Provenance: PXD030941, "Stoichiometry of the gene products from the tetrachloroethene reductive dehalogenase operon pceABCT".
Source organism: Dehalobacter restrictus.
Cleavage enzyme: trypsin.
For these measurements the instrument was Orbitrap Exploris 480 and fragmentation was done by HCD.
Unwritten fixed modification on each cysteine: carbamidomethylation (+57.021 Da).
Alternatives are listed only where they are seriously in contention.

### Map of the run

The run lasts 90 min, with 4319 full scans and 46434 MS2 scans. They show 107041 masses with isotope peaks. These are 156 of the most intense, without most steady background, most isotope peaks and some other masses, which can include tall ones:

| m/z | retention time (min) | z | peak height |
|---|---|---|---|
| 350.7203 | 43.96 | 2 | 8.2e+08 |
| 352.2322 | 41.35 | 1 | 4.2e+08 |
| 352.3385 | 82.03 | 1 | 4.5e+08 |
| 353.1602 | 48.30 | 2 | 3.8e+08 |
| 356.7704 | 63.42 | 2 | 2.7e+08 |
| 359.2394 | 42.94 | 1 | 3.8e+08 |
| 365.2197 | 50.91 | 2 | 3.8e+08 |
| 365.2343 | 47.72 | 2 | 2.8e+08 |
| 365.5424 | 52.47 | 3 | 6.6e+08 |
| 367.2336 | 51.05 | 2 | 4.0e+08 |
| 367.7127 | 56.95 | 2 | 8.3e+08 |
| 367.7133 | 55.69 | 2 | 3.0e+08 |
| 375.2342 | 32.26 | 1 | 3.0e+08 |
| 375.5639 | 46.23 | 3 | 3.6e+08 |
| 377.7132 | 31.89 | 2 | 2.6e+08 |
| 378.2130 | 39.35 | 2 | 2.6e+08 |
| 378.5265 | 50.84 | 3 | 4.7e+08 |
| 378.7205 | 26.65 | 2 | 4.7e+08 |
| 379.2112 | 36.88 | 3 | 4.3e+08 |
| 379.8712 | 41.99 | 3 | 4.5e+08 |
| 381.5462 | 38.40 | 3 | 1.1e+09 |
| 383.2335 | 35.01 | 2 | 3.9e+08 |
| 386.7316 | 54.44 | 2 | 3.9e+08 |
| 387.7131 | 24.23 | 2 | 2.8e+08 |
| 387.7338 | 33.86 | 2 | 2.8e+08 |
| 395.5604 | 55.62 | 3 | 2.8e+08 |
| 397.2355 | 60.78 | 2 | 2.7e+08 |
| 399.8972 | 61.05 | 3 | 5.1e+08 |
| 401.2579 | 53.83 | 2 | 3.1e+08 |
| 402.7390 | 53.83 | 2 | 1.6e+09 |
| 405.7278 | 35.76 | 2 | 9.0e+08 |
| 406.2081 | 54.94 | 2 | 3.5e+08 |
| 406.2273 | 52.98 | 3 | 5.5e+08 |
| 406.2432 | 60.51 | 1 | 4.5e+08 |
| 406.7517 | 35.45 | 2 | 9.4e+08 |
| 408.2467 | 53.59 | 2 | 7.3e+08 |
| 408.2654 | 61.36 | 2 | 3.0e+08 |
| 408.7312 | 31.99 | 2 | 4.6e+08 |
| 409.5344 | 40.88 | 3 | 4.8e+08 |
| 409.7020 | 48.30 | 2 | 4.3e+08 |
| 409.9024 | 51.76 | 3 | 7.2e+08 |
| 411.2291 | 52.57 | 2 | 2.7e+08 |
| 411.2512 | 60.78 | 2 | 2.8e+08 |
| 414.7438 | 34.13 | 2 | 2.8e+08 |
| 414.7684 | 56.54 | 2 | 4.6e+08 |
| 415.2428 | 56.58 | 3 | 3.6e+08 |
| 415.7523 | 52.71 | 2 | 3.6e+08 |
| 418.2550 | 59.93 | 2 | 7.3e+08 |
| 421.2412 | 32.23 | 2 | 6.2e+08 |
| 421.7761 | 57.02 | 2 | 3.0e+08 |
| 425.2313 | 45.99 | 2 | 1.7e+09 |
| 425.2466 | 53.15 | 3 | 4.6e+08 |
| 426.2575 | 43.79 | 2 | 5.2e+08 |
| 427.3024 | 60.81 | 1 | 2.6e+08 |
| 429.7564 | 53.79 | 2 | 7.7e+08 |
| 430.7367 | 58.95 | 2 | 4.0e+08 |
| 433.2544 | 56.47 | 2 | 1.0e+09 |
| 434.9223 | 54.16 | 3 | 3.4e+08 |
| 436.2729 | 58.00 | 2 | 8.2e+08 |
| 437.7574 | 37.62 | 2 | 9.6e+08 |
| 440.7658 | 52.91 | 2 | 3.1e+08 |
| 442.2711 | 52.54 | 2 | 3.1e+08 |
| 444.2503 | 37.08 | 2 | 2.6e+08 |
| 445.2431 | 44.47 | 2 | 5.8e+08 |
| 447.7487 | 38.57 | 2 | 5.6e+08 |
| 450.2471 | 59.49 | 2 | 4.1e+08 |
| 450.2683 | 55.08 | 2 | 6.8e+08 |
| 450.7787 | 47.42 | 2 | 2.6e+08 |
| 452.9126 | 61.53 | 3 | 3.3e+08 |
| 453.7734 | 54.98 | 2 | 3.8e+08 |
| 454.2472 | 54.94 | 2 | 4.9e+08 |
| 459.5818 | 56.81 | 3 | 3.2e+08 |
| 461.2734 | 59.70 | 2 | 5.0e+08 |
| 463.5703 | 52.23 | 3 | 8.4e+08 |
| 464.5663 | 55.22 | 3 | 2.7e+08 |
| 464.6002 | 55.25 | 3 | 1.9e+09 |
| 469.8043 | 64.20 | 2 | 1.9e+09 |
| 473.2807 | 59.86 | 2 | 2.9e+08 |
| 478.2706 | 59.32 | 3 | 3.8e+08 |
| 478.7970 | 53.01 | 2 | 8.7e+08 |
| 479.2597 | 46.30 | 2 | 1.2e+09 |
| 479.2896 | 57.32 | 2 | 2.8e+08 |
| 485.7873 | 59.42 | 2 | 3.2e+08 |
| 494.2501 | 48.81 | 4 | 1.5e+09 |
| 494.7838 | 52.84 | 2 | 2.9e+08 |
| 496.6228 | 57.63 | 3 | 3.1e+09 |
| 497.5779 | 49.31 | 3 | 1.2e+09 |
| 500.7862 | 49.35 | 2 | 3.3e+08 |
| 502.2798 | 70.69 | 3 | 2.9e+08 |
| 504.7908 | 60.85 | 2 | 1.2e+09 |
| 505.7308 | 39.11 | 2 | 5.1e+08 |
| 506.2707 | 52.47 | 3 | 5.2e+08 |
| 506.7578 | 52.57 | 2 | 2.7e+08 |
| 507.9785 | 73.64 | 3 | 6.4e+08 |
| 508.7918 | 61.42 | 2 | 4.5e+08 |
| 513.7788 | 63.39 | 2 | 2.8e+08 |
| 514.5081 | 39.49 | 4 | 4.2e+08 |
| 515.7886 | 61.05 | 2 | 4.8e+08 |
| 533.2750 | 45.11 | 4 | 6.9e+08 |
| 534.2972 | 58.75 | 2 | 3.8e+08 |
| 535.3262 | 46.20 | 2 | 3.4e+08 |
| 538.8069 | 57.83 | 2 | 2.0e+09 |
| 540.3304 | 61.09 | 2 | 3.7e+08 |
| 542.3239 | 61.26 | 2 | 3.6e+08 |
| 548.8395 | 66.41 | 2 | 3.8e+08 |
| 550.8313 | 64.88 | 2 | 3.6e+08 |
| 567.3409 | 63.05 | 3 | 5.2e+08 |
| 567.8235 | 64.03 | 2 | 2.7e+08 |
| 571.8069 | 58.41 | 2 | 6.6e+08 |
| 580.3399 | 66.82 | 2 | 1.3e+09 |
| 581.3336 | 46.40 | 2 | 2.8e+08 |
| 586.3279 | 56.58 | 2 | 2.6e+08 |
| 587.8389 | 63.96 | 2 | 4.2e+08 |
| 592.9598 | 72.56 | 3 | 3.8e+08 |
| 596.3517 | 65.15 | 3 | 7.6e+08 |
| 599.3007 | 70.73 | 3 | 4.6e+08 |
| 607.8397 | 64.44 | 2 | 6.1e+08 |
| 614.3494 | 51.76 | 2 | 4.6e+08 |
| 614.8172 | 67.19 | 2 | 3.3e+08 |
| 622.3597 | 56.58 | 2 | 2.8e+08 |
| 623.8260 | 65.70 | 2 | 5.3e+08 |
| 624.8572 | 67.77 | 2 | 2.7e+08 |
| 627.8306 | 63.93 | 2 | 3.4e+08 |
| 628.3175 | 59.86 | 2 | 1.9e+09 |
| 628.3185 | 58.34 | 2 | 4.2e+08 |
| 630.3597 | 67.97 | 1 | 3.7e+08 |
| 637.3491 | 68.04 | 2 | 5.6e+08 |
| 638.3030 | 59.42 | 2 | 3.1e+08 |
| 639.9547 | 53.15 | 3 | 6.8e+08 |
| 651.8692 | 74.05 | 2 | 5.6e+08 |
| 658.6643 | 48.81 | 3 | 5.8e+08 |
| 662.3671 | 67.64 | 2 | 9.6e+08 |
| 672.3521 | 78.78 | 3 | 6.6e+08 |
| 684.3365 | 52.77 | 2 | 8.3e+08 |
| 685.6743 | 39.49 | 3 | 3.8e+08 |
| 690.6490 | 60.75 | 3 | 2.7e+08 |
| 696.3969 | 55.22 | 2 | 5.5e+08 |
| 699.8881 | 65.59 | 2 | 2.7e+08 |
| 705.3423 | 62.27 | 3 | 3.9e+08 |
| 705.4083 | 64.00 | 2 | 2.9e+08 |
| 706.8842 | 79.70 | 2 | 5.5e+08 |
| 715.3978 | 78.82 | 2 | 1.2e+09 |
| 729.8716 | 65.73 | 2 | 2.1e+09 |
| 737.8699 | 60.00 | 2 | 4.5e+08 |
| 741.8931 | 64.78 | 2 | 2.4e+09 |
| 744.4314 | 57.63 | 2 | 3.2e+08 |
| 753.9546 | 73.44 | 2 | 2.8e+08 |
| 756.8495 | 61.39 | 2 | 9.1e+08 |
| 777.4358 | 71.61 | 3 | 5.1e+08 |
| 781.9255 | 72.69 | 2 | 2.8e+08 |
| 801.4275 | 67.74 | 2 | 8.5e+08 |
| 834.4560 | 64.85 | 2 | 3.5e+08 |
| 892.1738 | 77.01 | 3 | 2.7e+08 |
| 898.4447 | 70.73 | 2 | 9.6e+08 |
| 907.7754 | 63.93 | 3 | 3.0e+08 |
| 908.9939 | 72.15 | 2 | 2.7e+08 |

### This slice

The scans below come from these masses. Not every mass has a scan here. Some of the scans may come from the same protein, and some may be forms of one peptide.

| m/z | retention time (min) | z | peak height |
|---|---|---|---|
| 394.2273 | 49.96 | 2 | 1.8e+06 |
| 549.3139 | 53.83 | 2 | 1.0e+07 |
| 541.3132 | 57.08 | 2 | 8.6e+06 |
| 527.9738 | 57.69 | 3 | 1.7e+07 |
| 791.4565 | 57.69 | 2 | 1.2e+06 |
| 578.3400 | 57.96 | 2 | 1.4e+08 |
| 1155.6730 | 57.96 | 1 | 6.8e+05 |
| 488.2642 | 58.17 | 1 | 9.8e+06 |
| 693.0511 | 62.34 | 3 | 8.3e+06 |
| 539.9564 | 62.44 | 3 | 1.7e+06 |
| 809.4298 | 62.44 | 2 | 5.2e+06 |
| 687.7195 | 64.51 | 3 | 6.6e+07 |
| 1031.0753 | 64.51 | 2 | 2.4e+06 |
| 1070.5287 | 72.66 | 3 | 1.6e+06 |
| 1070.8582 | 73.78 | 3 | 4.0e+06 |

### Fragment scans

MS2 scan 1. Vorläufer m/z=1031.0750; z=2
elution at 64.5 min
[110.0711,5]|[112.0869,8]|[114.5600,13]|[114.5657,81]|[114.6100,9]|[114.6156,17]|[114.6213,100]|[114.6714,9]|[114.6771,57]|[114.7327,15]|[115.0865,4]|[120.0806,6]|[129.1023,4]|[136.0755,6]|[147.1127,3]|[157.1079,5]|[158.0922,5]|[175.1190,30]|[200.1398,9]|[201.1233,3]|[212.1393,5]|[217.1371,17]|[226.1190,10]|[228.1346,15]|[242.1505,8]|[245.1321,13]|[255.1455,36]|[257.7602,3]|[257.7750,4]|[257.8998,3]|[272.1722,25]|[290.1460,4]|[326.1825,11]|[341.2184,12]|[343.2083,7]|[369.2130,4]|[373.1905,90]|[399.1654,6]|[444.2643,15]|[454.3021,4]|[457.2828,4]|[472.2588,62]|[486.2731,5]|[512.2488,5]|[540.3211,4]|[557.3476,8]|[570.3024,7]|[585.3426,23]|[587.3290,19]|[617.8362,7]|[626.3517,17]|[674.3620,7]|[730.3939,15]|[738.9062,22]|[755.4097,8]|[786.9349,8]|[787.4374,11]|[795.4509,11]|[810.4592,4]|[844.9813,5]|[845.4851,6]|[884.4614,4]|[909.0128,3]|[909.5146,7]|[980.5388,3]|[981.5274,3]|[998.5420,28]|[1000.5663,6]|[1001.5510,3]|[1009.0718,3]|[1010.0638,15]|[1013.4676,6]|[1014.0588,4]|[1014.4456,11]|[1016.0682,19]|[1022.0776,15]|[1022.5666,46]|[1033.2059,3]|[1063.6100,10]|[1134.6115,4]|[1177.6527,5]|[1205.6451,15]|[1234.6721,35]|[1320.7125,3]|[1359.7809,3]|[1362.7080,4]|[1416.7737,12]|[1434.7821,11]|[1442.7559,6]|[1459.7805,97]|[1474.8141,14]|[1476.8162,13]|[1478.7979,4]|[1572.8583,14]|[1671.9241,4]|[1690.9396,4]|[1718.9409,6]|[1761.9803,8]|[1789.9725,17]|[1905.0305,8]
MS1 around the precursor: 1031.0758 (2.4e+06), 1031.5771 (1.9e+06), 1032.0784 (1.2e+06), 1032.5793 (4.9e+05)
Marked peaks:
| m/z | ion |
|---|---|
| 175.1190 | y1+ |
| 272.1722 | y2+ |
| 343.2083 | y3+ |
| 587.3290 | y5+ |
| 674.3620 | y6+ |
| 998.5420 | y9+ |
| 626.3517 | y11++ |
| 1476.8162 | y13+ |
| 738.9062 | y13++ |
| 795.4509 | y14++ |
| 844.9813 | y15++ |
| 909.0128 | y16++ |
| 245.1321 | b2+ |
| 373.1905 | b3+ |
| 472.2588 | b4+ |
| 585.3426 | b5+ |
| 810.4592 | b7+ |
| 1063.6100 | b9+ |
| 1474.8141 | b13+ |
| 1718.9409 | b15+ |
| 1789.9725 | b16+ |
| 157.1079 | y1-H2O+ |
| 158.0922 | y1-NH3+ |
| 255.1455 | y2-NH3+ |
| 326.1825 | y3-NH3+ |
| 570.3024 | y5-NH3+ |
| 884.4614 | y8-NH3+ |
| 980.5388 | y9-H2O+ |
| 1234.6721 | y11-NH3+ |
| 617.8362 | y11-NH3++ |
| 1459.7805 | y13-NH3+ |
| 730.3939 | y13-NH3++ |
| 1572.8583 | y14-NH3+ |
| 786.9349 | y14-NH3++ |
| 1671.9241 | y15-NH3+ |
| 217.1371 | a2+ |
| 444.2643 | a4+ |
| 557.3476 | a5+ |
| 1690.9396 | a15+ |
| 1761.9803 | a16+ |
| 1022.0776 | p-H2O++ |
| 1022.5666 | p-NH3++ |
| 200.1398 | int(QV-CO) |
| 201.1233 | int(LS) |
| 226.1190 | int(PQ) |
| 228.1346 | int(QV) |
| 242.1505 | int(LQ) |
| 341.2184 | int(LQV) |
| 454.3021 | int(LQVL) |
| 112.0869 | Imm-R-NH3 |
| 120.0806 | Imm-F |
| 787.4374 | y14-NH3++ iso1 |
| 845.4851 | y15++ iso1 |
| 909.5146 | y16++ iso1 |
Sequences that fit:
1. MLQVLPQPRPNLSPFAPR - 0.99
Source protein: Polyribonucleotide nucleotidyltransferase (pnp, A0A857DHG3)

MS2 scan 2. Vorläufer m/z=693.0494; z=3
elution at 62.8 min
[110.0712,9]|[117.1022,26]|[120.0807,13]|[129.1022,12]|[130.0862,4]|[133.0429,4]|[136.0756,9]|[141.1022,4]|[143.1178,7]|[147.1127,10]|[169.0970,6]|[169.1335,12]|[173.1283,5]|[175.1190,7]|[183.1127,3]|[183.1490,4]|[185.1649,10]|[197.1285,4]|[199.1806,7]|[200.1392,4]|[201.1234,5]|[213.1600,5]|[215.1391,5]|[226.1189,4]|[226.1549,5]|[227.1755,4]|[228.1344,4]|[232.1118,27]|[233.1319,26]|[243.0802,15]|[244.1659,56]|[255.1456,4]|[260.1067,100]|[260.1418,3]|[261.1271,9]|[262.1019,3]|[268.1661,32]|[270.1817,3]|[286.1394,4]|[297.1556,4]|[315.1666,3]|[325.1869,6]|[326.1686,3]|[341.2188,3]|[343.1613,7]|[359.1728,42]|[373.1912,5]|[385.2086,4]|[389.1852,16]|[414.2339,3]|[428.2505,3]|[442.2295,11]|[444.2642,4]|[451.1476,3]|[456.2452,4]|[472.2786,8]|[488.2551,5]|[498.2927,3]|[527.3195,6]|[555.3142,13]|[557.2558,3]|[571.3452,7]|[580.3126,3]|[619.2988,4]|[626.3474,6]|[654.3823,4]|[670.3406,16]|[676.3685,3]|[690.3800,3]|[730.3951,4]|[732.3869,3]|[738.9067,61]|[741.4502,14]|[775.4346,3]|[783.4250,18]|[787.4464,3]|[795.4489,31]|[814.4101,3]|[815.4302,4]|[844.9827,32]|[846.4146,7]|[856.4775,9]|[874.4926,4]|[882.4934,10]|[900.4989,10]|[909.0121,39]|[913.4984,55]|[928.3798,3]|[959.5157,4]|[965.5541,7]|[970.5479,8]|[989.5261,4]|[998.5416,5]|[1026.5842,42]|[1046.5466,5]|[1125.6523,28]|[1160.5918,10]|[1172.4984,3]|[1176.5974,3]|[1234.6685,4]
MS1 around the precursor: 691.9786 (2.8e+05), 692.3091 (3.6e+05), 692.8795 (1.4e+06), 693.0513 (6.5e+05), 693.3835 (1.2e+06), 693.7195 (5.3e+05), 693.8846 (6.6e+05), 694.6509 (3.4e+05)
Against scan 1, the neutral mass is about 15.99 Da heavier. Recurring here: scan 1's y1+, y9+, y11++, y13++, y14++, y15++ and y16++. Moved by the same mass: that scan's b2+ to 261.1271, b3+ to 389.1852, b4+ to 488.2551.
Marked peaks:
| m/z | ion |
|---|---|
| 175.1190 | y1+ |
| 787.4464 | y7+ |
| 998.5416 | y9+ |
| 626.3474 | y11++ |
| 690.3800 | y12++ |
| 738.9067 | y13++ |
| 795.4489 | y14++ |
| 844.9827 | y15++ |
| 909.0121 | y16++ |
| 965.5541 | y17++ |
| 261.1271 | b2+ |
| 389.1852 | b3+ |
| 488.2551 | b4+ |
| 255.1456 | y2-NH3+ |
| 1234.6685 | y11-NH3+ |
| 730.3951 | y13-NH3++ |
| 900.4989 | y16-NH3++ |
| 197.1285 | b2-CH4SO+ |
| 325.1869 | b3-CH4SO+ |
| 580.3126 | b10-NH3++ |
| 233.1319 | a2+ |
| 297.1556 | int(NLS-H2O) |
| 315.1666 | int(NLS) |
| 120.0807 | Imm-F |
Sequences that fit:
1. M(+15.99)LQVLPQPRPNLSPFAPR - 0.99
Source protein: Polyribonucleotide nucleotidyltransferase (pnp, A0A857DHG3)
Probable co-eluting peptide: ILNSINILDESR (2+, m/z 693.88): b2+ 227.1755, b3+ 341.2188, b4+ 428.2505, y6+ 732.3869, y8+ 959.5157, y9+ 1046.5466, y10+ 1160.5918

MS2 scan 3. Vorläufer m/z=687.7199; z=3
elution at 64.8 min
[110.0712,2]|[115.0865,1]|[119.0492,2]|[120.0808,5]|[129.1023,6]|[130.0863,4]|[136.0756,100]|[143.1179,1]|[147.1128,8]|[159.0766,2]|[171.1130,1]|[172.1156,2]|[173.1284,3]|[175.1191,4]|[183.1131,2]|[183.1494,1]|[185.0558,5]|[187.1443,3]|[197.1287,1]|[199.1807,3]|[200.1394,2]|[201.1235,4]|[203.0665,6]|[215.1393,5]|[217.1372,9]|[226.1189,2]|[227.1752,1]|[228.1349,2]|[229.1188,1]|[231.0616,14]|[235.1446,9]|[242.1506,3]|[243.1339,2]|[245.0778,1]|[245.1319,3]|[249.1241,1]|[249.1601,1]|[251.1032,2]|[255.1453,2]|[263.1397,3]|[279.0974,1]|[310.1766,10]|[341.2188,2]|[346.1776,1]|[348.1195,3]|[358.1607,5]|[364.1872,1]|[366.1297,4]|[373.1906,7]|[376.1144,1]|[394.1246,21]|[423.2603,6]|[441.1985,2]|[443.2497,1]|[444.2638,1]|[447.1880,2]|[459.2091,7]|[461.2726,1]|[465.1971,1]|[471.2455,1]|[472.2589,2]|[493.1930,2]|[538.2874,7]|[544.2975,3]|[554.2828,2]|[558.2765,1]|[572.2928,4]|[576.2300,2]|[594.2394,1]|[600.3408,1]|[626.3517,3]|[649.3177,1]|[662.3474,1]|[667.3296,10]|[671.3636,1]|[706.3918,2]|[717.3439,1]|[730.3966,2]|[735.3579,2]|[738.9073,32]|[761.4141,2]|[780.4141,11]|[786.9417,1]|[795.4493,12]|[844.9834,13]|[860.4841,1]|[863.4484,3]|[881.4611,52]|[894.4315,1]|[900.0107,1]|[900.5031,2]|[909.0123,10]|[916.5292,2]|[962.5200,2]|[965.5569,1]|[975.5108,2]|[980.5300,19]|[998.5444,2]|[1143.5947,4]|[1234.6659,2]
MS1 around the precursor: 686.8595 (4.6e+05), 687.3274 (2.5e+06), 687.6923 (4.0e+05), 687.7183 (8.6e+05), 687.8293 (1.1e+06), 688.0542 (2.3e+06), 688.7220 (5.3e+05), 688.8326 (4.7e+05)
Same neutral mass as scan 1, in a different charge state and at about the same time. Shared peaks include that scan's b4+, y1+, y9+, y11++, y13++, y14++, y15++ and y16++.
Marked peaks:
| m/z | ion |
|---|---|
| 175.1191 | y1+ |
| 998.5444 | y9+ |
| 626.3517 | y11++ |
| 738.9073 | y13++ |
| 795.4493 | y14++ |
| 844.9834 | y15++ |
| 909.0123 | y16++ |
| 965.5569 | y17++ |
| 245.1319 | b2+ |
| 373.1906 | b3+ |
| 472.2589 | b4+ |
| 255.1453 | y2-NH3+ |
| 980.5300 | y9-H2O+ |
| 1234.6659 | y11-NH3+ |
| 730.3966 | y13-NH3++ |
| 786.9417 | y14-NH3++ |
| 900.0107 | y16-H2O++ |
| 900.5031 | y16-NH3++ |
| 217.1372 | a2+ |
| 444.2638 | a4+ |
| 341.2188 | int(LQV) |
| 120.0808 | Imm-F |
Sequences that fit:
1. MLQVLPQPRPNLSPFAPR - 0.90
Source protein: Polyribonucleotide nucleotidyltransferase (pnp, A0A857DHG3)
Probable co-eluting peptide: DDYVTLEDLYK (2+, m/z 687.33): y1+ 147.1128, b2+ 231.0616, y2+ 310.1766, b3+ 394.1246, y3+ 423.2603, b4+ 493.1930, y4+ 538.2874, b5+ 594.2394, y5+ 667.3296, y6+ 780.4141, y7+ 881.4611, y9+ 1143.5947

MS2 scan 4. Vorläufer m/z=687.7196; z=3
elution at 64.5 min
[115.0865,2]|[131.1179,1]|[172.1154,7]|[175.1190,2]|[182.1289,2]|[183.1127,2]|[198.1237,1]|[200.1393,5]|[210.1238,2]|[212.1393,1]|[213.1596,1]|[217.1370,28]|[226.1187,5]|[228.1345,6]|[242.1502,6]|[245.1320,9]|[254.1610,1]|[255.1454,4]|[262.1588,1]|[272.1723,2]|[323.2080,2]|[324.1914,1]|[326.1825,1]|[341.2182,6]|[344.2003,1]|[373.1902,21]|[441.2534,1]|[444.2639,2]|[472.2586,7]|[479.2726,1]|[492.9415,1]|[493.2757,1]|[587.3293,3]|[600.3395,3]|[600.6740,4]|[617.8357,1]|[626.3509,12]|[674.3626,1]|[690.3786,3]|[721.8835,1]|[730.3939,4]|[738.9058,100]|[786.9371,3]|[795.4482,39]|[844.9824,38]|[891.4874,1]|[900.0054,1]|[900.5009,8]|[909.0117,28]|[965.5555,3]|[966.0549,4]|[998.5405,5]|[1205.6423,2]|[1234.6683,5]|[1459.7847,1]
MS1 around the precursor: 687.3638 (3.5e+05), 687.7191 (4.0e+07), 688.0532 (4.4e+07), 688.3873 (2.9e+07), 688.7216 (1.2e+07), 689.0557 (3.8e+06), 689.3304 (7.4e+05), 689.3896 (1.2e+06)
Same precursor as scan 3 and at about the same time. The peaks in common include that scan's y1+, y9+, y11++, y13++, y14++, y15++, y16++ and y17++.
Marked peaks:
| m/z | ion |
|---|---|
| 175.1190 | y1+ |
| 272.1723 | y2+ |
| 587.3293 | y5+ |
| 674.3626 | y6+ |
| 998.5405 | y9+ |
| 626.3509 | y11++ |
| 690.3786 | y12++ |
| 738.9058 | y13++ |
| 795.4482 | y14++ |
| 844.9824 | y15++ |
| 909.0117 | y16++ |
| 965.5555 | y17++ |
| 245.1320 | b2+ |
| 373.1902 | b3+ |
| 472.2586 | b4+ |
| 254.1610 | y2-H2O+ |
| 255.1454 | y2-NH3+ |
| 326.1825 | y3-NH3+ |
| 1234.6683 | y11-NH3+ |
| 617.8357 | y11-NH3++ |
| 1459.7847 | y13-NH3+ |
| 730.3939 | y13-NH3++ |
| 786.9371 | y14-NH3++ |
| 900.0054 | y16-H2O++ |
| 900.5009 | y16-NH3++ |
| 217.1370 | a2+ |
| 444.2639 | a4+ |
| 198.1237 | int(PQ-CO) |
| 200.1393 | int(QV-CO) |
| 213.1596 | int(VL) |
| 226.1187 | int(PQ) |
| 228.1345 | int(QV) |
| 242.1502 | int(LQ) |
| 341.2182 | int(LQV) |
| 479.2726 | int(PQPR) |
| 966.0549 | y17++ iso1 |
Sequences that fit:
1. MLQVLPQPRPNLSPFAPR - 0.99
Source protein: Polyribonucleotide nucleotidyltransferase (pnp, A0A857DHG3)

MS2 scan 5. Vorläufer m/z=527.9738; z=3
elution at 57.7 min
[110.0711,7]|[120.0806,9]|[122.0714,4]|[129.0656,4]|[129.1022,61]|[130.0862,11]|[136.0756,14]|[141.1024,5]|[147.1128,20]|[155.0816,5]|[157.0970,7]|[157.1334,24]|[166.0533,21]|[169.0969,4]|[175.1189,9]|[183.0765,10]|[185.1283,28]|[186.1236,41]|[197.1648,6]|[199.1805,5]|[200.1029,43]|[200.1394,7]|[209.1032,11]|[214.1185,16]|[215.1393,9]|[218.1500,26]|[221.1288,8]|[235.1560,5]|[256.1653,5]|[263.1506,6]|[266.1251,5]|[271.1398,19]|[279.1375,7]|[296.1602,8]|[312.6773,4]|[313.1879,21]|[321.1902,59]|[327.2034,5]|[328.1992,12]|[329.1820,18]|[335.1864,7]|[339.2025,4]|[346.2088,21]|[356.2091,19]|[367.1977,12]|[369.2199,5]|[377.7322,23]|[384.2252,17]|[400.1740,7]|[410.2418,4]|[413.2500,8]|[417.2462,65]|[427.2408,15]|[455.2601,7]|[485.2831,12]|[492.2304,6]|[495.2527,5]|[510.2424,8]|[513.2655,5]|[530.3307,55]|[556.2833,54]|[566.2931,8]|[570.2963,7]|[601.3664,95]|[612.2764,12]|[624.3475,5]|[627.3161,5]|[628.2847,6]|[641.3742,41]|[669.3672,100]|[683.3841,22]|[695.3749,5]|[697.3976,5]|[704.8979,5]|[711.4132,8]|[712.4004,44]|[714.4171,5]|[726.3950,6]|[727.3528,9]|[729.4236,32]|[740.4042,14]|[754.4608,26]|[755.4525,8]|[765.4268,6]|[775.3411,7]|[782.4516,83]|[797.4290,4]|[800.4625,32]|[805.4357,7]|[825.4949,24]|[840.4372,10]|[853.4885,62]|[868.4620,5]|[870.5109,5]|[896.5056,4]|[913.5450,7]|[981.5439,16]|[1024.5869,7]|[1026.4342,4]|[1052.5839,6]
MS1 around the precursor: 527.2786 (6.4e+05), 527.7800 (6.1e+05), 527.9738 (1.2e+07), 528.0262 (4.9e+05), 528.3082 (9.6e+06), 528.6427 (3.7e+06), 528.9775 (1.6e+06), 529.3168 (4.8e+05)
Marked peaks:
| m/z | ion |
|---|---|
| 147.1128 | y1+ |
| 218.1500 | y2+ |
| 346.2088 | y3+ |
| 417.2462 | y4+ |
| 530.3307 | y5+ |
| 601.3664 | y6+ |
| 729.4236 | y7+ |
| 800.4625 | y8+ |
| 913.5450 | y9+ |
| 157.0970 | b2+ |
| 271.1398 | b3+ |
| 427.2408 | b4+ |
| 556.2833 | b5+ |
| 669.3672 | b6+ |
| 335.1864 | b6++ |
| 782.4516 | b7+ |
| 853.4885 | b8+ |
| 981.5439 | b9+ |
| 1052.5839 | b10+ |
| 130.0862 | y1-NH3+ |
| 200.1394 | y2-H2O+ |
| 328.1992 | y3-H2O+ |
| 329.1820 | y3-NH3+ |
| 712.4004 | y7-NH3+ |
| 704.8979 | y13-NH3++ |
| 765.4268 | b7-NH3+ |
| 129.1022 | a2+ |
| 641.3742 | a6+ |
| 754.4608 | a7+ |
| 825.4949 | a8+ |
| 1024.5869 | a10+ |
| 157.1334 | int(LA-CO) |
| 185.1283 | int(LA) |
| 186.1236 | int(VN-CO) |
| 200.1029 | int(AQ) |
| 214.1185 | int(VN) |
| 256.1653 | int(ALA) |
| 313.1879 | int(LAQ) |
| 384.2252 | int(LAQA) |
Sequences that fit:
1. GVNREILAQALAQAK - 0.99
Source protein: Polyribonucleotide nucleotidyltransferase (pnp, A0A857DHG3)

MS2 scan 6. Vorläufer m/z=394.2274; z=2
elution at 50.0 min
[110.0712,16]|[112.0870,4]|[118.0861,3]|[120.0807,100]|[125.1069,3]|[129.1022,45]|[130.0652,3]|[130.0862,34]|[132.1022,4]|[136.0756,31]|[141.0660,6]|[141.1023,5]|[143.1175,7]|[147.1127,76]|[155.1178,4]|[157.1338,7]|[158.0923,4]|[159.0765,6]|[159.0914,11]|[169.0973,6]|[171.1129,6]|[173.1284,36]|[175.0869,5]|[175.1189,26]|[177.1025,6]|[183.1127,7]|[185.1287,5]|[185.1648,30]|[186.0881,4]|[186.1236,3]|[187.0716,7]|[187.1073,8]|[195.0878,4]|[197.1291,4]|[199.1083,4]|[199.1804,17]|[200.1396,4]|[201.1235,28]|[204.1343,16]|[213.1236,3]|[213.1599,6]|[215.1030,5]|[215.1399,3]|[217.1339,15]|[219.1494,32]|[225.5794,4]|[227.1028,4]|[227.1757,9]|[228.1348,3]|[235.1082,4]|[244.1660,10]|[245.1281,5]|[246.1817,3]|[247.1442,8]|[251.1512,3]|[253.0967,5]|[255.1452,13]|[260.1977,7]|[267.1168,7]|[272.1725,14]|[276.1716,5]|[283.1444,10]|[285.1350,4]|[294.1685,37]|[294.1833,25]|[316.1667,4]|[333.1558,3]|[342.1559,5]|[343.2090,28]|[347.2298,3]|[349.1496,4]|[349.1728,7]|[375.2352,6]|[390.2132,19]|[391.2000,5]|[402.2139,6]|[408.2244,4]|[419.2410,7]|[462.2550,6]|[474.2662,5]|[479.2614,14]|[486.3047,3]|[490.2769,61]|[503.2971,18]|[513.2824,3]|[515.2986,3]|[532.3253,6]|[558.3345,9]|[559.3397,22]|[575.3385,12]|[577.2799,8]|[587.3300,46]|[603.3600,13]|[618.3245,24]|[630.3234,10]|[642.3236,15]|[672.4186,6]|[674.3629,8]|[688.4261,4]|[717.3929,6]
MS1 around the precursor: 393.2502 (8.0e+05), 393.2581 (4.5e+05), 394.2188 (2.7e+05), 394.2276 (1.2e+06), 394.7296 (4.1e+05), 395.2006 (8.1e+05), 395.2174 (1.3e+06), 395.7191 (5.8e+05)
Relative to scan 1, the neutral mass is about 1273.70 Da lighter. Recurring here: scan 1's y1+, y2+, y3+, y5+ and y6+. Moved by the same mass: that scan's b13+ to 201.1235 (b2+ here).
Marked peaks:
| m/z | ion |
|---|---|
| 175.1189 | y1+ |
| 272.1725 | y2+ |
| 343.2090 | y3+ |
| 490.2769 | y4+ |
| 587.3300 | y5+ |
| 294.1685 | y5++ |
| 674.3629 | y6+ |
| 201.1235 | b2+ |
| 158.0923 | y1-NH3+ |
| 255.1452 | y2-NH3+ |
| 183.1127 | b2-H2O+ |
| 173.1284 | a2+ |
| 316.1667 | int(PFA) |
| 112.0870 | Imm-R-NH3 |
| 120.0807 | Imm-F |
Sequences that fit:
1. LSPFAPR - 0.99
Source protein: Polyribonucleotide nucleotidyltransferase (pnp, A0A857DHG3)

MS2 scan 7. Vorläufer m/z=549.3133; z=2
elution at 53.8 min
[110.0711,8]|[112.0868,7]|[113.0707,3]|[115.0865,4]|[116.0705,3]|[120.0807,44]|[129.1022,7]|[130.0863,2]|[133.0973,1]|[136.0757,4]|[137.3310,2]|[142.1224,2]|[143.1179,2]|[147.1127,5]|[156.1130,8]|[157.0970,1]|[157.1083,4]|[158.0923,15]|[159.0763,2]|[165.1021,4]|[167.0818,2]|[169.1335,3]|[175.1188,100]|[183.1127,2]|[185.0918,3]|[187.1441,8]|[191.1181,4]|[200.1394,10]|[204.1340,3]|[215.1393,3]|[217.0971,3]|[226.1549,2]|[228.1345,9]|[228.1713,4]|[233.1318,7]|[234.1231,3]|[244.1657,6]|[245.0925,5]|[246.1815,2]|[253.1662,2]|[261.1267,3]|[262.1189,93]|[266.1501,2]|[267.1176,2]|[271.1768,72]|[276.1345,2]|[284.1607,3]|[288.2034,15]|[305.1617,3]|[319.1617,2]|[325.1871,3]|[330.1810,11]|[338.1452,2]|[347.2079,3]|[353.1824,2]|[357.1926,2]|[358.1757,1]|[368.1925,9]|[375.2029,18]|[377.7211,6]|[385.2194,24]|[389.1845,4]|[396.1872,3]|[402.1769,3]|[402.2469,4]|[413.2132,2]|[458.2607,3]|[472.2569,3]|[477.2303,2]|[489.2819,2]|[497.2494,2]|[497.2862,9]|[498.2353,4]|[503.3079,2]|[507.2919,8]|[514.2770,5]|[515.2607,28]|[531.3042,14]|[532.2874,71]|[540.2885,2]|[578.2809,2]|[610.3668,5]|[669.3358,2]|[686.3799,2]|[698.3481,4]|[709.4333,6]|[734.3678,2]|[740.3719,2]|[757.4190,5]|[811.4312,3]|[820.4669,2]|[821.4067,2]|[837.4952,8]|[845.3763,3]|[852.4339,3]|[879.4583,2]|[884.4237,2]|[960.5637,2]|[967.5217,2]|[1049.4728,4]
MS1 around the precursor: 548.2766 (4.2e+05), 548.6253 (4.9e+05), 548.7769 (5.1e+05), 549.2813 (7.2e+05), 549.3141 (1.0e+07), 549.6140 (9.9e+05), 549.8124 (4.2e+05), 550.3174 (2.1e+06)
Compared with scan 2, the neutral mass is about 979.51 Da lighter. Shared peaks include that scan's b2+, b3+ and y1+.
Marked peaks:
| m/z | ion |
|---|---|
| 175.1188 | y1+ |
| 497.2862 | y4+ |
| 610.3668 | y5+ |
| 709.4333 | y6+ |
| 837.4952 | y7+ |
| 261.1267 | b2+ |
| 389.1845 | b3+ |
| 157.1083 | y1-H2O+ |
| 158.0923 | y1-NH3+ |
| 820.4669 | y7-NH3+ |
| 325.1871 | b3-CH4SO+ |
| 233.1318 | a2+ |
| 112.0868 | Imm-R-NH3 |
Sequences that fit:
1. M(+15.99)LQVLPQPR - 0.90
Source protein: Polyribonucleotide nucleotidyltransferase (pnp, A0A857DHG3)

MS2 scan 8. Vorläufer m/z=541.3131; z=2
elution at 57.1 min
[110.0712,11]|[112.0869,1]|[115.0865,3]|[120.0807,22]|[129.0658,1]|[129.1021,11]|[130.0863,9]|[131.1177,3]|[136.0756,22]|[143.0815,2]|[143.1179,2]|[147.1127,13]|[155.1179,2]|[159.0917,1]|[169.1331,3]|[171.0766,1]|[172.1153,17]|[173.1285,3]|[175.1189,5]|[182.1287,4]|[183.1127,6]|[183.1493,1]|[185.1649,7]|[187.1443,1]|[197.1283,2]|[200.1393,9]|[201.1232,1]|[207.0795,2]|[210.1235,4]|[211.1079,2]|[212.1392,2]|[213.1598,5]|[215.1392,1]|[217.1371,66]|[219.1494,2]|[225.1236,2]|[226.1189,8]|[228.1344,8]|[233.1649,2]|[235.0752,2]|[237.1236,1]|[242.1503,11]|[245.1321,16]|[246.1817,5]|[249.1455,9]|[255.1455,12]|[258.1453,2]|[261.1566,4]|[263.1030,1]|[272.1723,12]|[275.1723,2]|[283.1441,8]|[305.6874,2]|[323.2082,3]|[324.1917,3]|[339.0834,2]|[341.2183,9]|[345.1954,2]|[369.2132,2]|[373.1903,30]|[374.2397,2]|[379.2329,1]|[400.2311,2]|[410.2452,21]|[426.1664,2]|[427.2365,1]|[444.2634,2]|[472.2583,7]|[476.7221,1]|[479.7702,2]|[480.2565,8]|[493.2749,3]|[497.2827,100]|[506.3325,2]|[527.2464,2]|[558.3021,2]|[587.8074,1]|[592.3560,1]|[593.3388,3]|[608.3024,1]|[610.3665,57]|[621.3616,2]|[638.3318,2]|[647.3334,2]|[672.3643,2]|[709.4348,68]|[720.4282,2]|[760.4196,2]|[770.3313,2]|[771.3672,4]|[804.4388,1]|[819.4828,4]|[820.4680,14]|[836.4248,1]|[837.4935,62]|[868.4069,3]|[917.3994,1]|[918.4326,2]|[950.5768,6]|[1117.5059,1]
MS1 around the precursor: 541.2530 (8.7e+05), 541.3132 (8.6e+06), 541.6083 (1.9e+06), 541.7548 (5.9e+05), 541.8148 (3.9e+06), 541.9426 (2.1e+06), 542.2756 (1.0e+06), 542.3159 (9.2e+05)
Compared with scan 7, the neutral mass is about 16.00 Da lighter. Shared peaks include that scan's y1+, y4+, y5+, y6+ and y7+. Moved by the same mass: that scan's b2+ to 245.1321, b3+ to 373.1903.
Marked peaks:
| m/z | ion |
|---|---|
| 175.1189 | y1+ |
| 272.1723 | y2+ |
| 400.2311 | y3+ |
| 497.2827 | y4+ |
| 249.1455 | y4++ |
| 610.3665 | y5+ |
| 305.6874 | y5++ |
| 709.4348 | y6+ |
| 837.4935 | y7+ |
| 950.5768 | y8+ |
| 245.1321 | b2+ |
| 373.1903 | b3+ |
| 472.2583 | b4+ |
| 255.1455 | y2-NH3+ |
| 480.2565 | y4-NH3+ |
| 593.3388 | y5-NH3+ |
| 820.4680 | y7-NH3+ |
| 217.1371 | a2+ |
| 345.1954 | a3+ |
| 444.2634 | a4+ |
| 185.1649 | int(VL-CO) |
| 200.1393 | int(QV-CO) |
| 213.1598 | int(VL) |
| 226.1189 | int(PQ) |
| 228.1344 | int(QV) |
| 242.1503 | int(LQ) |
| 341.2183 | int(LQV) |
| 112.0869 | Imm-R-NH3 |
Sequences that fit:
1. MLQVLPQPR - 0.99
Source protein: Polyribonucleotide nucleotidyltransferase (pnp, A0A857DHG3)

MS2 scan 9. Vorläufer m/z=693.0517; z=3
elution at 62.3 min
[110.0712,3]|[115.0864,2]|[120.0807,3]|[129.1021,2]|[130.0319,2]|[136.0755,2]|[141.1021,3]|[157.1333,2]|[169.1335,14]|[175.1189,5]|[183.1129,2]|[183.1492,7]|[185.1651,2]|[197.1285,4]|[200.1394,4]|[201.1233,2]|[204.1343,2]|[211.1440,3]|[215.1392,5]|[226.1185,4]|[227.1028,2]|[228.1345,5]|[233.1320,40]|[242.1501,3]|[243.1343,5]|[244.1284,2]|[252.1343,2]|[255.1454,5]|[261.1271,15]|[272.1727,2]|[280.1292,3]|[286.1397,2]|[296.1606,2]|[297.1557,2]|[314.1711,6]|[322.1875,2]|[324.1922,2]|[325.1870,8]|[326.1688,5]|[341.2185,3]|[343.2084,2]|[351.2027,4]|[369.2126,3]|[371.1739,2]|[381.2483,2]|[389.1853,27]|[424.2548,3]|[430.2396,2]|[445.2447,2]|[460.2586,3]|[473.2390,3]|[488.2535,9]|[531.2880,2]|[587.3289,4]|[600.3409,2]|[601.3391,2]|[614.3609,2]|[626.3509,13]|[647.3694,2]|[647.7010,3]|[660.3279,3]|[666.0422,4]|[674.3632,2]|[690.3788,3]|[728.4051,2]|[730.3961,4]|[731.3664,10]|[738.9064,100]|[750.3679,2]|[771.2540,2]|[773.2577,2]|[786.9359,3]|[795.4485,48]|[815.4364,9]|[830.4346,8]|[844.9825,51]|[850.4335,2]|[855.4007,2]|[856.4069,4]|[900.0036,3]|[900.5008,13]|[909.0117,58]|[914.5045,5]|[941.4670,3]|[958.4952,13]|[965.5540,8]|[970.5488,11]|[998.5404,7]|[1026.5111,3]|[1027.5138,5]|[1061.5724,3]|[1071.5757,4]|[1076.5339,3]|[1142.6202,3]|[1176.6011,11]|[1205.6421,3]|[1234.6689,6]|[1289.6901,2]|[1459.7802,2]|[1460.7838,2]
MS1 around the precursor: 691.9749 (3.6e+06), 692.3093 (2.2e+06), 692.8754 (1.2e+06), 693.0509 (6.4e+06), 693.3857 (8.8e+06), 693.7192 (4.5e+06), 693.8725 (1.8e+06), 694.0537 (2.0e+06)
The same precursor as scan 2. Shared peaks include scan 2's y9+, y11++, y12++, y13++, y14++, y15++, y16++ and y17++.
Marked peaks:
| m/z | ion |
|---|---|
| 175.1189 | y1+ |
| 272.1727 | y2+ |
| 343.2084 | y3+ |
| 587.3289 | y5+ |
| 674.3632 | y6+ |
| 998.5404 | y9+ |
| 626.3509 | y11++ |
| 690.3788 | y12++ |
| 738.9064 | y13++ |
| 795.4485 | y14++ |
| 844.9825 | y15++ |
| 909.0117 | y16++ |
| 965.5540 | y17++ |
| 261.1271 | b2+ |
| 389.1853 | b3+ |
| 488.2535 | b4+ |
| 601.3391 | b5+ |
| 255.1454 | y2-NH3+ |
| 1234.6689 | y11-NH3+ |
| 1459.7802 | y13-NH3+ |
| 730.3961 | y13-NH3++ |
| 786.9359 | y14-NH3++ |
| 900.0036 | y16-H2O++ |
| 900.5008 | y16-NH3++ |
| 197.1285 | b2-CH4SO+ |
| 325.1870 | b3-CH4SO+ |
| 371.1739 | b3-H2O+ |
| 424.2548 | b4-CH4SO+ |
| 233.1320 | a2+ |
| 460.2586 | a4+ |
| 183.1129 | int(LS-H2O) |
| 183.1492 | int(LP-CO) |
| 200.1394 | int(QV-CO) |
| 201.1233 | int(LS) |
| 211.1440 | int(LP) |
| 226.1185 | int(PQ) |
| 228.1345 | int(QV) |
| 242.1501 | int(LQ) |
| 341.2185 | int(LQV) |
| 445.2447 | int(LSPF) |
| 120.0807 | Imm-F |
| 1460.7838 | y13-NH3+ iso1 |
Sequences that fit:
1. M(+15.99)LQVLPQPRPNLSPFAPR - 0.99
Source protein: Polyribonucleotide nucleotidyltransferase (pnp, A0A857DHG3)

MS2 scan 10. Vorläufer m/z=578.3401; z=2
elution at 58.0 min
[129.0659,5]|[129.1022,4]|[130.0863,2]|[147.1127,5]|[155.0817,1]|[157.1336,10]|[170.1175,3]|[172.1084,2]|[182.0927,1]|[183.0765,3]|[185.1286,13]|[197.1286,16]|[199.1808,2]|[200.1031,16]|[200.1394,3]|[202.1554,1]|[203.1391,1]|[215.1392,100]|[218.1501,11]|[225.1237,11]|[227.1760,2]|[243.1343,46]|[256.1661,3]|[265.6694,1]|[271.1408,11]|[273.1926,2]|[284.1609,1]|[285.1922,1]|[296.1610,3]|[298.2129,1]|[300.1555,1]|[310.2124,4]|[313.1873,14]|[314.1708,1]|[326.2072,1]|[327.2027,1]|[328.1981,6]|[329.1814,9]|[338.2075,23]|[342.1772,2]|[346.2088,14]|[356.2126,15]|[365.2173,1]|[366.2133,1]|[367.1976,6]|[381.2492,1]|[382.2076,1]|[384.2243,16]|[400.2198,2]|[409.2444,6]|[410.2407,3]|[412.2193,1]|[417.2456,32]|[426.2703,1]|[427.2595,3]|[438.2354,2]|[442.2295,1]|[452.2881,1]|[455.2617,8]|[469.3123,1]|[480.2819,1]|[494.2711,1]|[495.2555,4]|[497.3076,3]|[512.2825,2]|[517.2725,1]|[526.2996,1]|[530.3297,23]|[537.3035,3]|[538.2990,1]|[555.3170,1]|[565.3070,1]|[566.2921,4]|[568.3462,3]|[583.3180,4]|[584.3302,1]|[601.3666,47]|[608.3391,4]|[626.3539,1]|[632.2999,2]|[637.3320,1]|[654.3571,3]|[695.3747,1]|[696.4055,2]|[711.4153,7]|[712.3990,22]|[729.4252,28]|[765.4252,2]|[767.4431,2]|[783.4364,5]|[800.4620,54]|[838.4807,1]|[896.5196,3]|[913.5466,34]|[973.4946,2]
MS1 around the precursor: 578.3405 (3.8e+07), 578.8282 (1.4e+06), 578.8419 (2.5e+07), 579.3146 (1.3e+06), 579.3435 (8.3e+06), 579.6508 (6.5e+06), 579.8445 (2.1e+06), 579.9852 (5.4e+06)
Relative to scan 5, the neutral mass is about 426.23 Da lighter. Shared peaks include scan 5's y2+, y3+, y4+, y5+, y6+, y7+, y8+ and y9+. Moved by the same mass: scan 5's b6+ to 243.1343 (b2+ here), b8+ to 427.2595 (b4+ here), b9+ to 555.3170 (b5+ here), b10+ to 626.3539 (b6+ here).
Marked peaks:
| m/z | ion |
|---|---|
| 147.1127 | y1+ |
| 218.1501 | y2+ |
| 346.2088 | y3+ |
| 417.2456 | y4+ |
| 530.3297 | y5+ |
| 265.6694 | y5++ |
| 601.3666 | y6+ |
| 729.4252 | y7+ |
| 365.2173 | y7++ |
| 800.4620 | y8+ |
| 913.5466 | y9+ |
| 243.1343 | b2+ |
| 427.2595 | b4+ |
| 555.3170 | b5+ |
| 626.3539 | b6+ |
| 129.1022 | y1-H2O+ |
| 130.0863 | y1-NH3+ |
| 200.1394 | y2-H2O+ |
| 328.1981 | y3-H2O+ |
| 329.1814 | y3-NH3+ |
| 400.2198 | y4-NH3+ |
| 712.3990 | y7-NH3+ |
| 783.4364 | y8-NH3+ |
| 896.5196 | y9-NH3+ |
| 225.1237 | b2-H2O+ |
| 338.2075 | b3-H2O+ |
| 409.2444 | b4-H2O+ |
| 537.3035 | b5-H2O+ |
| 608.3391 | b6-H2O+ |
| 215.1392 | a2+ |
| 172.1084 | int(AQ-CO) |
| 199.1808 | int(IL-CO) |
| 200.1031 | int(AQ) |
| 227.1760 | int(IL) |
| 256.1661 | int(ALA) |
| 271.1408 | int(AQA) |
| 298.2129 | int(ILA) |
| 313.1873 | int(LAQ) |
| 384.2243 | int(LAQA) |
| 426.2703 | int(ILAQ) |
Sequences that fit:
1. EILAQALAQAK - 0.99
Source protein: Polyribonucleotide nucleotidyltransferase (pnp, A0A857DHG3)
Probable co-eluting peptide: AIDLIDEAAAR (2+, m/z 579.31): b2+ 185.1286, b3+ 300.1555, y5+ 517.2725, y6+ 632.2999, y9+ 973.4946

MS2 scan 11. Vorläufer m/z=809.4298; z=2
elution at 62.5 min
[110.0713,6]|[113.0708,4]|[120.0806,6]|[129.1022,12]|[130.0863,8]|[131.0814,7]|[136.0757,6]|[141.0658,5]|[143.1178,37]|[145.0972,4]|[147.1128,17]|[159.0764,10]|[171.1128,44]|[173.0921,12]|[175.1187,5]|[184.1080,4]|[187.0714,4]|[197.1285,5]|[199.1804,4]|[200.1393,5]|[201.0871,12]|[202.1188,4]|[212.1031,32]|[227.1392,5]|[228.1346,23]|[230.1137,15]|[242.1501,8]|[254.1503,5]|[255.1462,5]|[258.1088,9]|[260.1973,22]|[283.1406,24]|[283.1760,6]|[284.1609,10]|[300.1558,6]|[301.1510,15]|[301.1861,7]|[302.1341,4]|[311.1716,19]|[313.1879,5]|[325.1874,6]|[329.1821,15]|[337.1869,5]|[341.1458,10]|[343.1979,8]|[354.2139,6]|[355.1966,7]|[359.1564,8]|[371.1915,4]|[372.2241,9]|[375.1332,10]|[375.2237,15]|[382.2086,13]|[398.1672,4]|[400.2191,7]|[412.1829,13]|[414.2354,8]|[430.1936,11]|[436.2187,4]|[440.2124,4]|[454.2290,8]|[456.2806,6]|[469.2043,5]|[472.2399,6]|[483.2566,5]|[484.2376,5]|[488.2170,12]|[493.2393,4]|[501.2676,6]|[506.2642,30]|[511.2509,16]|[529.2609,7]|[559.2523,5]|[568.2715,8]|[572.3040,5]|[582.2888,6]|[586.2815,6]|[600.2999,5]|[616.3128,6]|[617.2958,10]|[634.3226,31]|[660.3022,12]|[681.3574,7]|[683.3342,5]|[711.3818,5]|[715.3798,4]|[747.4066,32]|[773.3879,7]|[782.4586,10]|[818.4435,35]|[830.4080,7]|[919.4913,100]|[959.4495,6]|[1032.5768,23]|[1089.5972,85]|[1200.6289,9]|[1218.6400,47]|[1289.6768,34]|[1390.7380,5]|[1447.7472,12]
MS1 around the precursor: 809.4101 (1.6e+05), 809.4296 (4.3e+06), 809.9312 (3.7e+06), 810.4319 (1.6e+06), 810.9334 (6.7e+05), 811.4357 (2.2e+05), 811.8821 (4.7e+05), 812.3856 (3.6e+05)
Marked peaks:
| m/z | ion |
|---|---|
| 147.1128 | y1+ |
| 260.1973 | y2+ |
| 375.2237 | y3+ |
| 506.2642 | y4+ |
| 634.3226 | y5+ |
| 747.4066 | y6+ |
| 818.4435 | y7+ |
| 919.4913 | y8+ |
| 1032.5768 | y9+ |
| 1089.5972 | y10+ |
| 1218.6400 | y11+ |
| 1289.6768 | y12+ |
| 1447.7472 | y14+ |
| 171.1128 | b2+ |
| 228.1346 | b3+ |
| 329.1821 | b4+ |
| 400.2191 | b5+ |
| 529.2609 | b6+ |
| 586.2815 | b7+ |
| 129.1022 | y1-H2O+ |
| 130.0863 | y1-NH3+ |
| 616.3128 | y5-H2O+ |
| 617.2958 | y5-NH3+ |
| 1200.6289 | y11-H2O+ |
| 311.1716 | b4-H2O+ |
| 382.2086 | b5-H2O+ |
| 511.2509 | b6-H2O+ |
| 568.2715 | b7-H2O+ |
| 681.3574 | b8-H2O+ |
| 143.1178 | a2+ |
| 200.1393 | a3+ |
| 301.1861 | a4+ |
| 372.2241 | a5+ |
| 501.2676 | a6+ |
| 131.0814 | int(GT-CO) |
| 141.0658 | int(GT-H2O) |
| 145.0972 | int(TA-CO) |
| 159.0764 | int(GT) |
| 173.0921 | int(TA) |
| 187.0714 | int(EG) |
| 201.0871 | int(AE) |
| 212.1031 | int(AGT-H2O) |
| 230.1137 | int(AGT) |
| 242.1501 | int(LQ) |
| 258.1088 | int(AEG) |
| 300.1558 | int(EGI) |
| 301.1510 | int(AGTA) |
| 302.1341 | int(TAE) |
| 313.1879 | int(ALQ) |
| 343.1979 | int(GITA) |
| 359.1564 | int(GTAE) |
| 371.1915 | int(AEGI) |
| 375.1332 | int(QMD) |
| 414.2354 | int(TALQ) |
| 488.2170 | int(LQMD) |
Sequences that fit:
1. VAGTAEGITALQMDIK - 0.99
Source protein: Polyribonucleotide nucleotidyltransferase (pnp, A0A857DHG3)

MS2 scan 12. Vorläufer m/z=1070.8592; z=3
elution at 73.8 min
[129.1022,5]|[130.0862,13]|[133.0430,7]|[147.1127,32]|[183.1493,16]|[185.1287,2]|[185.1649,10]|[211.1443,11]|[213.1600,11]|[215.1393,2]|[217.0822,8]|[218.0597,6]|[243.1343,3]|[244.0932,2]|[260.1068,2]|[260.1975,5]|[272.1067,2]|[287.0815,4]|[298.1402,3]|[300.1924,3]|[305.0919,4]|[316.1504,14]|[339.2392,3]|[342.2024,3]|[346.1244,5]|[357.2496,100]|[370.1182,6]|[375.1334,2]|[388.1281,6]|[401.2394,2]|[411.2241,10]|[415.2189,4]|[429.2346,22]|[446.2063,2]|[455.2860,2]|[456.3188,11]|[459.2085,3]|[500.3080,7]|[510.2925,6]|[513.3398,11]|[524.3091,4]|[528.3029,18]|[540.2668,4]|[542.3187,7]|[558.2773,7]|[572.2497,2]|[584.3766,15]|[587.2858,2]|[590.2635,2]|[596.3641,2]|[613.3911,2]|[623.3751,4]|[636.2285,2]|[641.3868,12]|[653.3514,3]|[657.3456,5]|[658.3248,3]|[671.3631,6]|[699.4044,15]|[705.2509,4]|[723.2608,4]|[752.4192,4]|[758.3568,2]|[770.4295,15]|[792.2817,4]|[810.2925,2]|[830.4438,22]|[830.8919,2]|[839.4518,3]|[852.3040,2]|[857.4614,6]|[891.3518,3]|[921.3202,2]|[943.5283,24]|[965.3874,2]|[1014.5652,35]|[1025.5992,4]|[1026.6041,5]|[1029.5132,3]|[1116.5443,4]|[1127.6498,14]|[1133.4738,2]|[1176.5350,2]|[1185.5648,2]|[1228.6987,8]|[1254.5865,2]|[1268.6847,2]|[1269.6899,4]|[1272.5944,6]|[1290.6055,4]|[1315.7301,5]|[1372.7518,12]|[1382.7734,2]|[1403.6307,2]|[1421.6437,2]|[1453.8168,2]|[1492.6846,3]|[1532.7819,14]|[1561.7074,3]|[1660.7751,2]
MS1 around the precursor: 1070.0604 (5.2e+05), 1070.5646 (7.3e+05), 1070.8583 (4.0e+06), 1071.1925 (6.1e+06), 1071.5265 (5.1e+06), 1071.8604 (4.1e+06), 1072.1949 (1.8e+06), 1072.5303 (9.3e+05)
Marked peaks:
| m/z | ion |
|---|---|
| 147.1127 | y1+ |
| 260.1975 | y2+ |
| 357.2496 | y3+ |
| 456.3188 | y4+ |
| 513.3398 | y5+ |
| 584.3766 | y6+ |
| 699.4044 | y7+ |
| 830.4438 | y8+ |
| 943.5283 | y9+ |
| 1014.5652 | y10+ |
| 1127.6498 | y11+ |
| 1228.6987 | y12+ |
| 1315.7301 | y13+ |
| 1372.7518 | y14+ |
| 1532.7819 | y15+ |
| 213.1600 | b2+ |
| 300.1924 | b3+ |
| 429.2346 | b4+ |
| 528.3029 | b5+ |
| 641.3868 | b6+ |
| 770.4295 | b7+ |
| 857.4614 | b8+ |
| 1029.5132 | b10+ |
| 1116.5443 | b11+ |
| 1290.6055 | b13+ |
| 1421.6437 | b14+ |
| 1492.6846 | b15+ |
| 129.1022 | y1-H2O+ |
| 130.0862 | y1-NH3+ |
| 339.2392 | y3-H2O+ |
| 411.2241 | b4-H2O+ |
| 510.2925 | b5-H2O+ |
| 623.3751 | b6-H2O+ |
| 752.4192 | b7-H2O+ |
| 839.4518 | b8-H2O+ |
| 1185.5648 | b12-H2O+ |
| 1272.5944 | b13-H2O+ |
| 1403.6307 | b14-H2O+ |
| 1561.7074 | b16-H2O+ |
| 1660.7751 | b17-H2O+ |
| 185.1649 | a2+ |
| 401.2394 | a4+ |
| 500.3080 | a5+ |
| 613.3911 | a6+ |
| 183.1493 | int(PI-CO) |
| 185.1287 | int(LA) |
| 211.1443 | int(PI) |
| 215.1393 | int(TL) |
| 217.0822 | int(SE) |
| 218.0597 | int(CG) |
| 243.1343 | int(LE) |
| 244.0932 | int(DAG) |
| 260.1068 | int(VC) |
| 287.0815 | int(CGS-H2O) |
| 298.1402 | int(VSE-H2O) |
| 305.0919 | int(CGS) |
| 316.1504 | int(VSE) |
| 342.2024 | int(EVL) |
| 375.1334 | int(MDAG) |
| 415.2189 | int(VSEV) |
| 133.0430 | Imm-C(cam) |
Sequences that fit:
1. LVSEVLESN(+0.98)GSSSMASVCGSTLALMDAGVPIK - 0.95
Source protein: Polyribonucleotide nucleotidyltransferase (pnp, A0A857DHG3)

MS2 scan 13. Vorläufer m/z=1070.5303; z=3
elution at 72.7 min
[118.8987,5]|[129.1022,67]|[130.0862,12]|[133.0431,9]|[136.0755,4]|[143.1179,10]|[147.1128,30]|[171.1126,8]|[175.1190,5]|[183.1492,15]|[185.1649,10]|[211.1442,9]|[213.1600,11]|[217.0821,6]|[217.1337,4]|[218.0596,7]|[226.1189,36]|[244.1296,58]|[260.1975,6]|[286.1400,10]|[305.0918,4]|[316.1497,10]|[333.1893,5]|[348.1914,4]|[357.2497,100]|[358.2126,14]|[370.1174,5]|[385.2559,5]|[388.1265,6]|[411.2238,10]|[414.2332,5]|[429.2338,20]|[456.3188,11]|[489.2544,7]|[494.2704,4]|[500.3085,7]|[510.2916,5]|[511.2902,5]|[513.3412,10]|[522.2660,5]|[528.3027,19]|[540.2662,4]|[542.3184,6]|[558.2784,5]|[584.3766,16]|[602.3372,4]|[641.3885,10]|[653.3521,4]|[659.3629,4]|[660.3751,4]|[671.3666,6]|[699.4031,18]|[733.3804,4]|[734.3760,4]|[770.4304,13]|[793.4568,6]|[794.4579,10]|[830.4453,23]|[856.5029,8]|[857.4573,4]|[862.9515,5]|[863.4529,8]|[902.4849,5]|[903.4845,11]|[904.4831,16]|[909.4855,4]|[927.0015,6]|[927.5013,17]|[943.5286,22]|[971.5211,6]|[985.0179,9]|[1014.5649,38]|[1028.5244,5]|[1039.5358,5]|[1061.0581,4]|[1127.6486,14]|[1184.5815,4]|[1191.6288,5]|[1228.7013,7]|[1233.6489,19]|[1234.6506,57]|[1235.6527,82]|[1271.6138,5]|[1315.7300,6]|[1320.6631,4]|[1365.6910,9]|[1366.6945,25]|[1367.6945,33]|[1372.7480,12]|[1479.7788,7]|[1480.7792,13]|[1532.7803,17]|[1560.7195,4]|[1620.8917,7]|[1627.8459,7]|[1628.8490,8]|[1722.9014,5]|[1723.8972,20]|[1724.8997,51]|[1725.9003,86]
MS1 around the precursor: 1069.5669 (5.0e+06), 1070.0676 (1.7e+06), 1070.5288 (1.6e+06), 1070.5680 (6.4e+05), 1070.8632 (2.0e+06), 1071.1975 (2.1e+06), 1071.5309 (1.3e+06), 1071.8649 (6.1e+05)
Against scan 12, the neutral mass is about 0.99 Da lighter. The peaks in common include that scan's y8+, y9+, y10+, y11+, y12+, y13+, y14+ and y15+. Moved by the same mass: scan 12's b10+ to 1028.5244.
Marked peaks:
| m/z | ion |
|---|---|
| 147.1128 | y1+ |
| 260.1975 | y2+ |
| 357.2497 | y3+ |
| 456.3188 | y4+ |
| 513.3412 | y5+ |
| 584.3766 | y6+ |
| 699.4031 | y7+ |
| 830.4453 | y8+ |
| 943.5286 | y9+ |
| 1014.5649 | y10+ |
| 1127.6486 | y11+ |
| 1228.7013 | y12+ |
| 1315.7300 | y13+ |
| 1372.7480 | y14+ |
| 1532.7803 | y15+ |
| 213.1600 | b2+ |
| 429.2338 | b4+ |
| 528.3027 | b5+ |
| 641.3885 | b6+ |
| 770.4304 | b7+ |
| 857.4573 | b8+ |
| 1028.5244 | b10+ |
| 129.1022 | y1-H2O+ |
| 130.0862 | y1-NH3+ |
| 411.2238 | b4-H2O+ |
| 510.2916 | b5-H2O+ |
| 1184.5815 | b12-H2O+ |
| 1271.6138 | b13-H2O+ |
| 1560.7195 | b16-H2O+ |
| 185.1649 | a2+ |
| 500.3085 | a5+ |
| 305.0918 | int(CGS) |
| 316.1497 | int(VSE) |
| 133.0431 | Imm-C(cam) |
Sequences that fit:
1. LVSEVLESNGSSSMASVCGSTLALMDAGVPIK - 0.99
Source protein: Polyribonucleotide nucleotidyltransferase (pnp, A0A857DHG3)

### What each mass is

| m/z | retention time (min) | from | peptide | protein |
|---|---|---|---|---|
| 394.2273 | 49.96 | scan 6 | LSPFAPR | pnp |
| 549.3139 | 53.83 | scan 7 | M(+15.99)LQVLPQPR | pnp |
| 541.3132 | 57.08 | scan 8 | MLQVLPQPR | pnp |
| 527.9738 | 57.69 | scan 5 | GVNREILAQALAQAK | pnp |
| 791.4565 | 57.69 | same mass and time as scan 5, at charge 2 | GVNREILAQALAQAK | pnp |
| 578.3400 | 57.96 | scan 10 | EILAQALAQAK | pnp |
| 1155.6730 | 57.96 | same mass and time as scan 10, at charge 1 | EILAQALAQAK | pnp |
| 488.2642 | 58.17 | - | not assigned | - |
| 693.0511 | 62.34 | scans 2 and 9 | M(+15.99)LQVLPQPRPNLSPFAPR | pnp |
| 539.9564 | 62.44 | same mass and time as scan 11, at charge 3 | VAGTAEGITALQMDIK | pnp |
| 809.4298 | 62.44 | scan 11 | VAGTAEGITALQMDIK | pnp |
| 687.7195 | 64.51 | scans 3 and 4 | MLQVLPQPRPNLSPFAPR | pnp |
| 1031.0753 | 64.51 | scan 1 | MLQVLPQPRPNLSPFAPR | pnp |
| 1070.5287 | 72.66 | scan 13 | LVSEVLESNGSSSMASVCGSTLALMDAGVPIK | pnp |
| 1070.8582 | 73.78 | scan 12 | LVSEVLESN(+0.98)GSSSMASVCGSTLALMDAGVPIK | pnp |

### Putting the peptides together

- Scans 1, 2, 3, 4, 5, 6, 7, 8, 9, 10, 11, 12 and 13: 7 peptides of Polyribonucleotide nucleotidyltransferase (pnp, A0A857DHG3). These scans cover residues 432-463, 500-515, 518-532 and 542-559 of its 712 residues.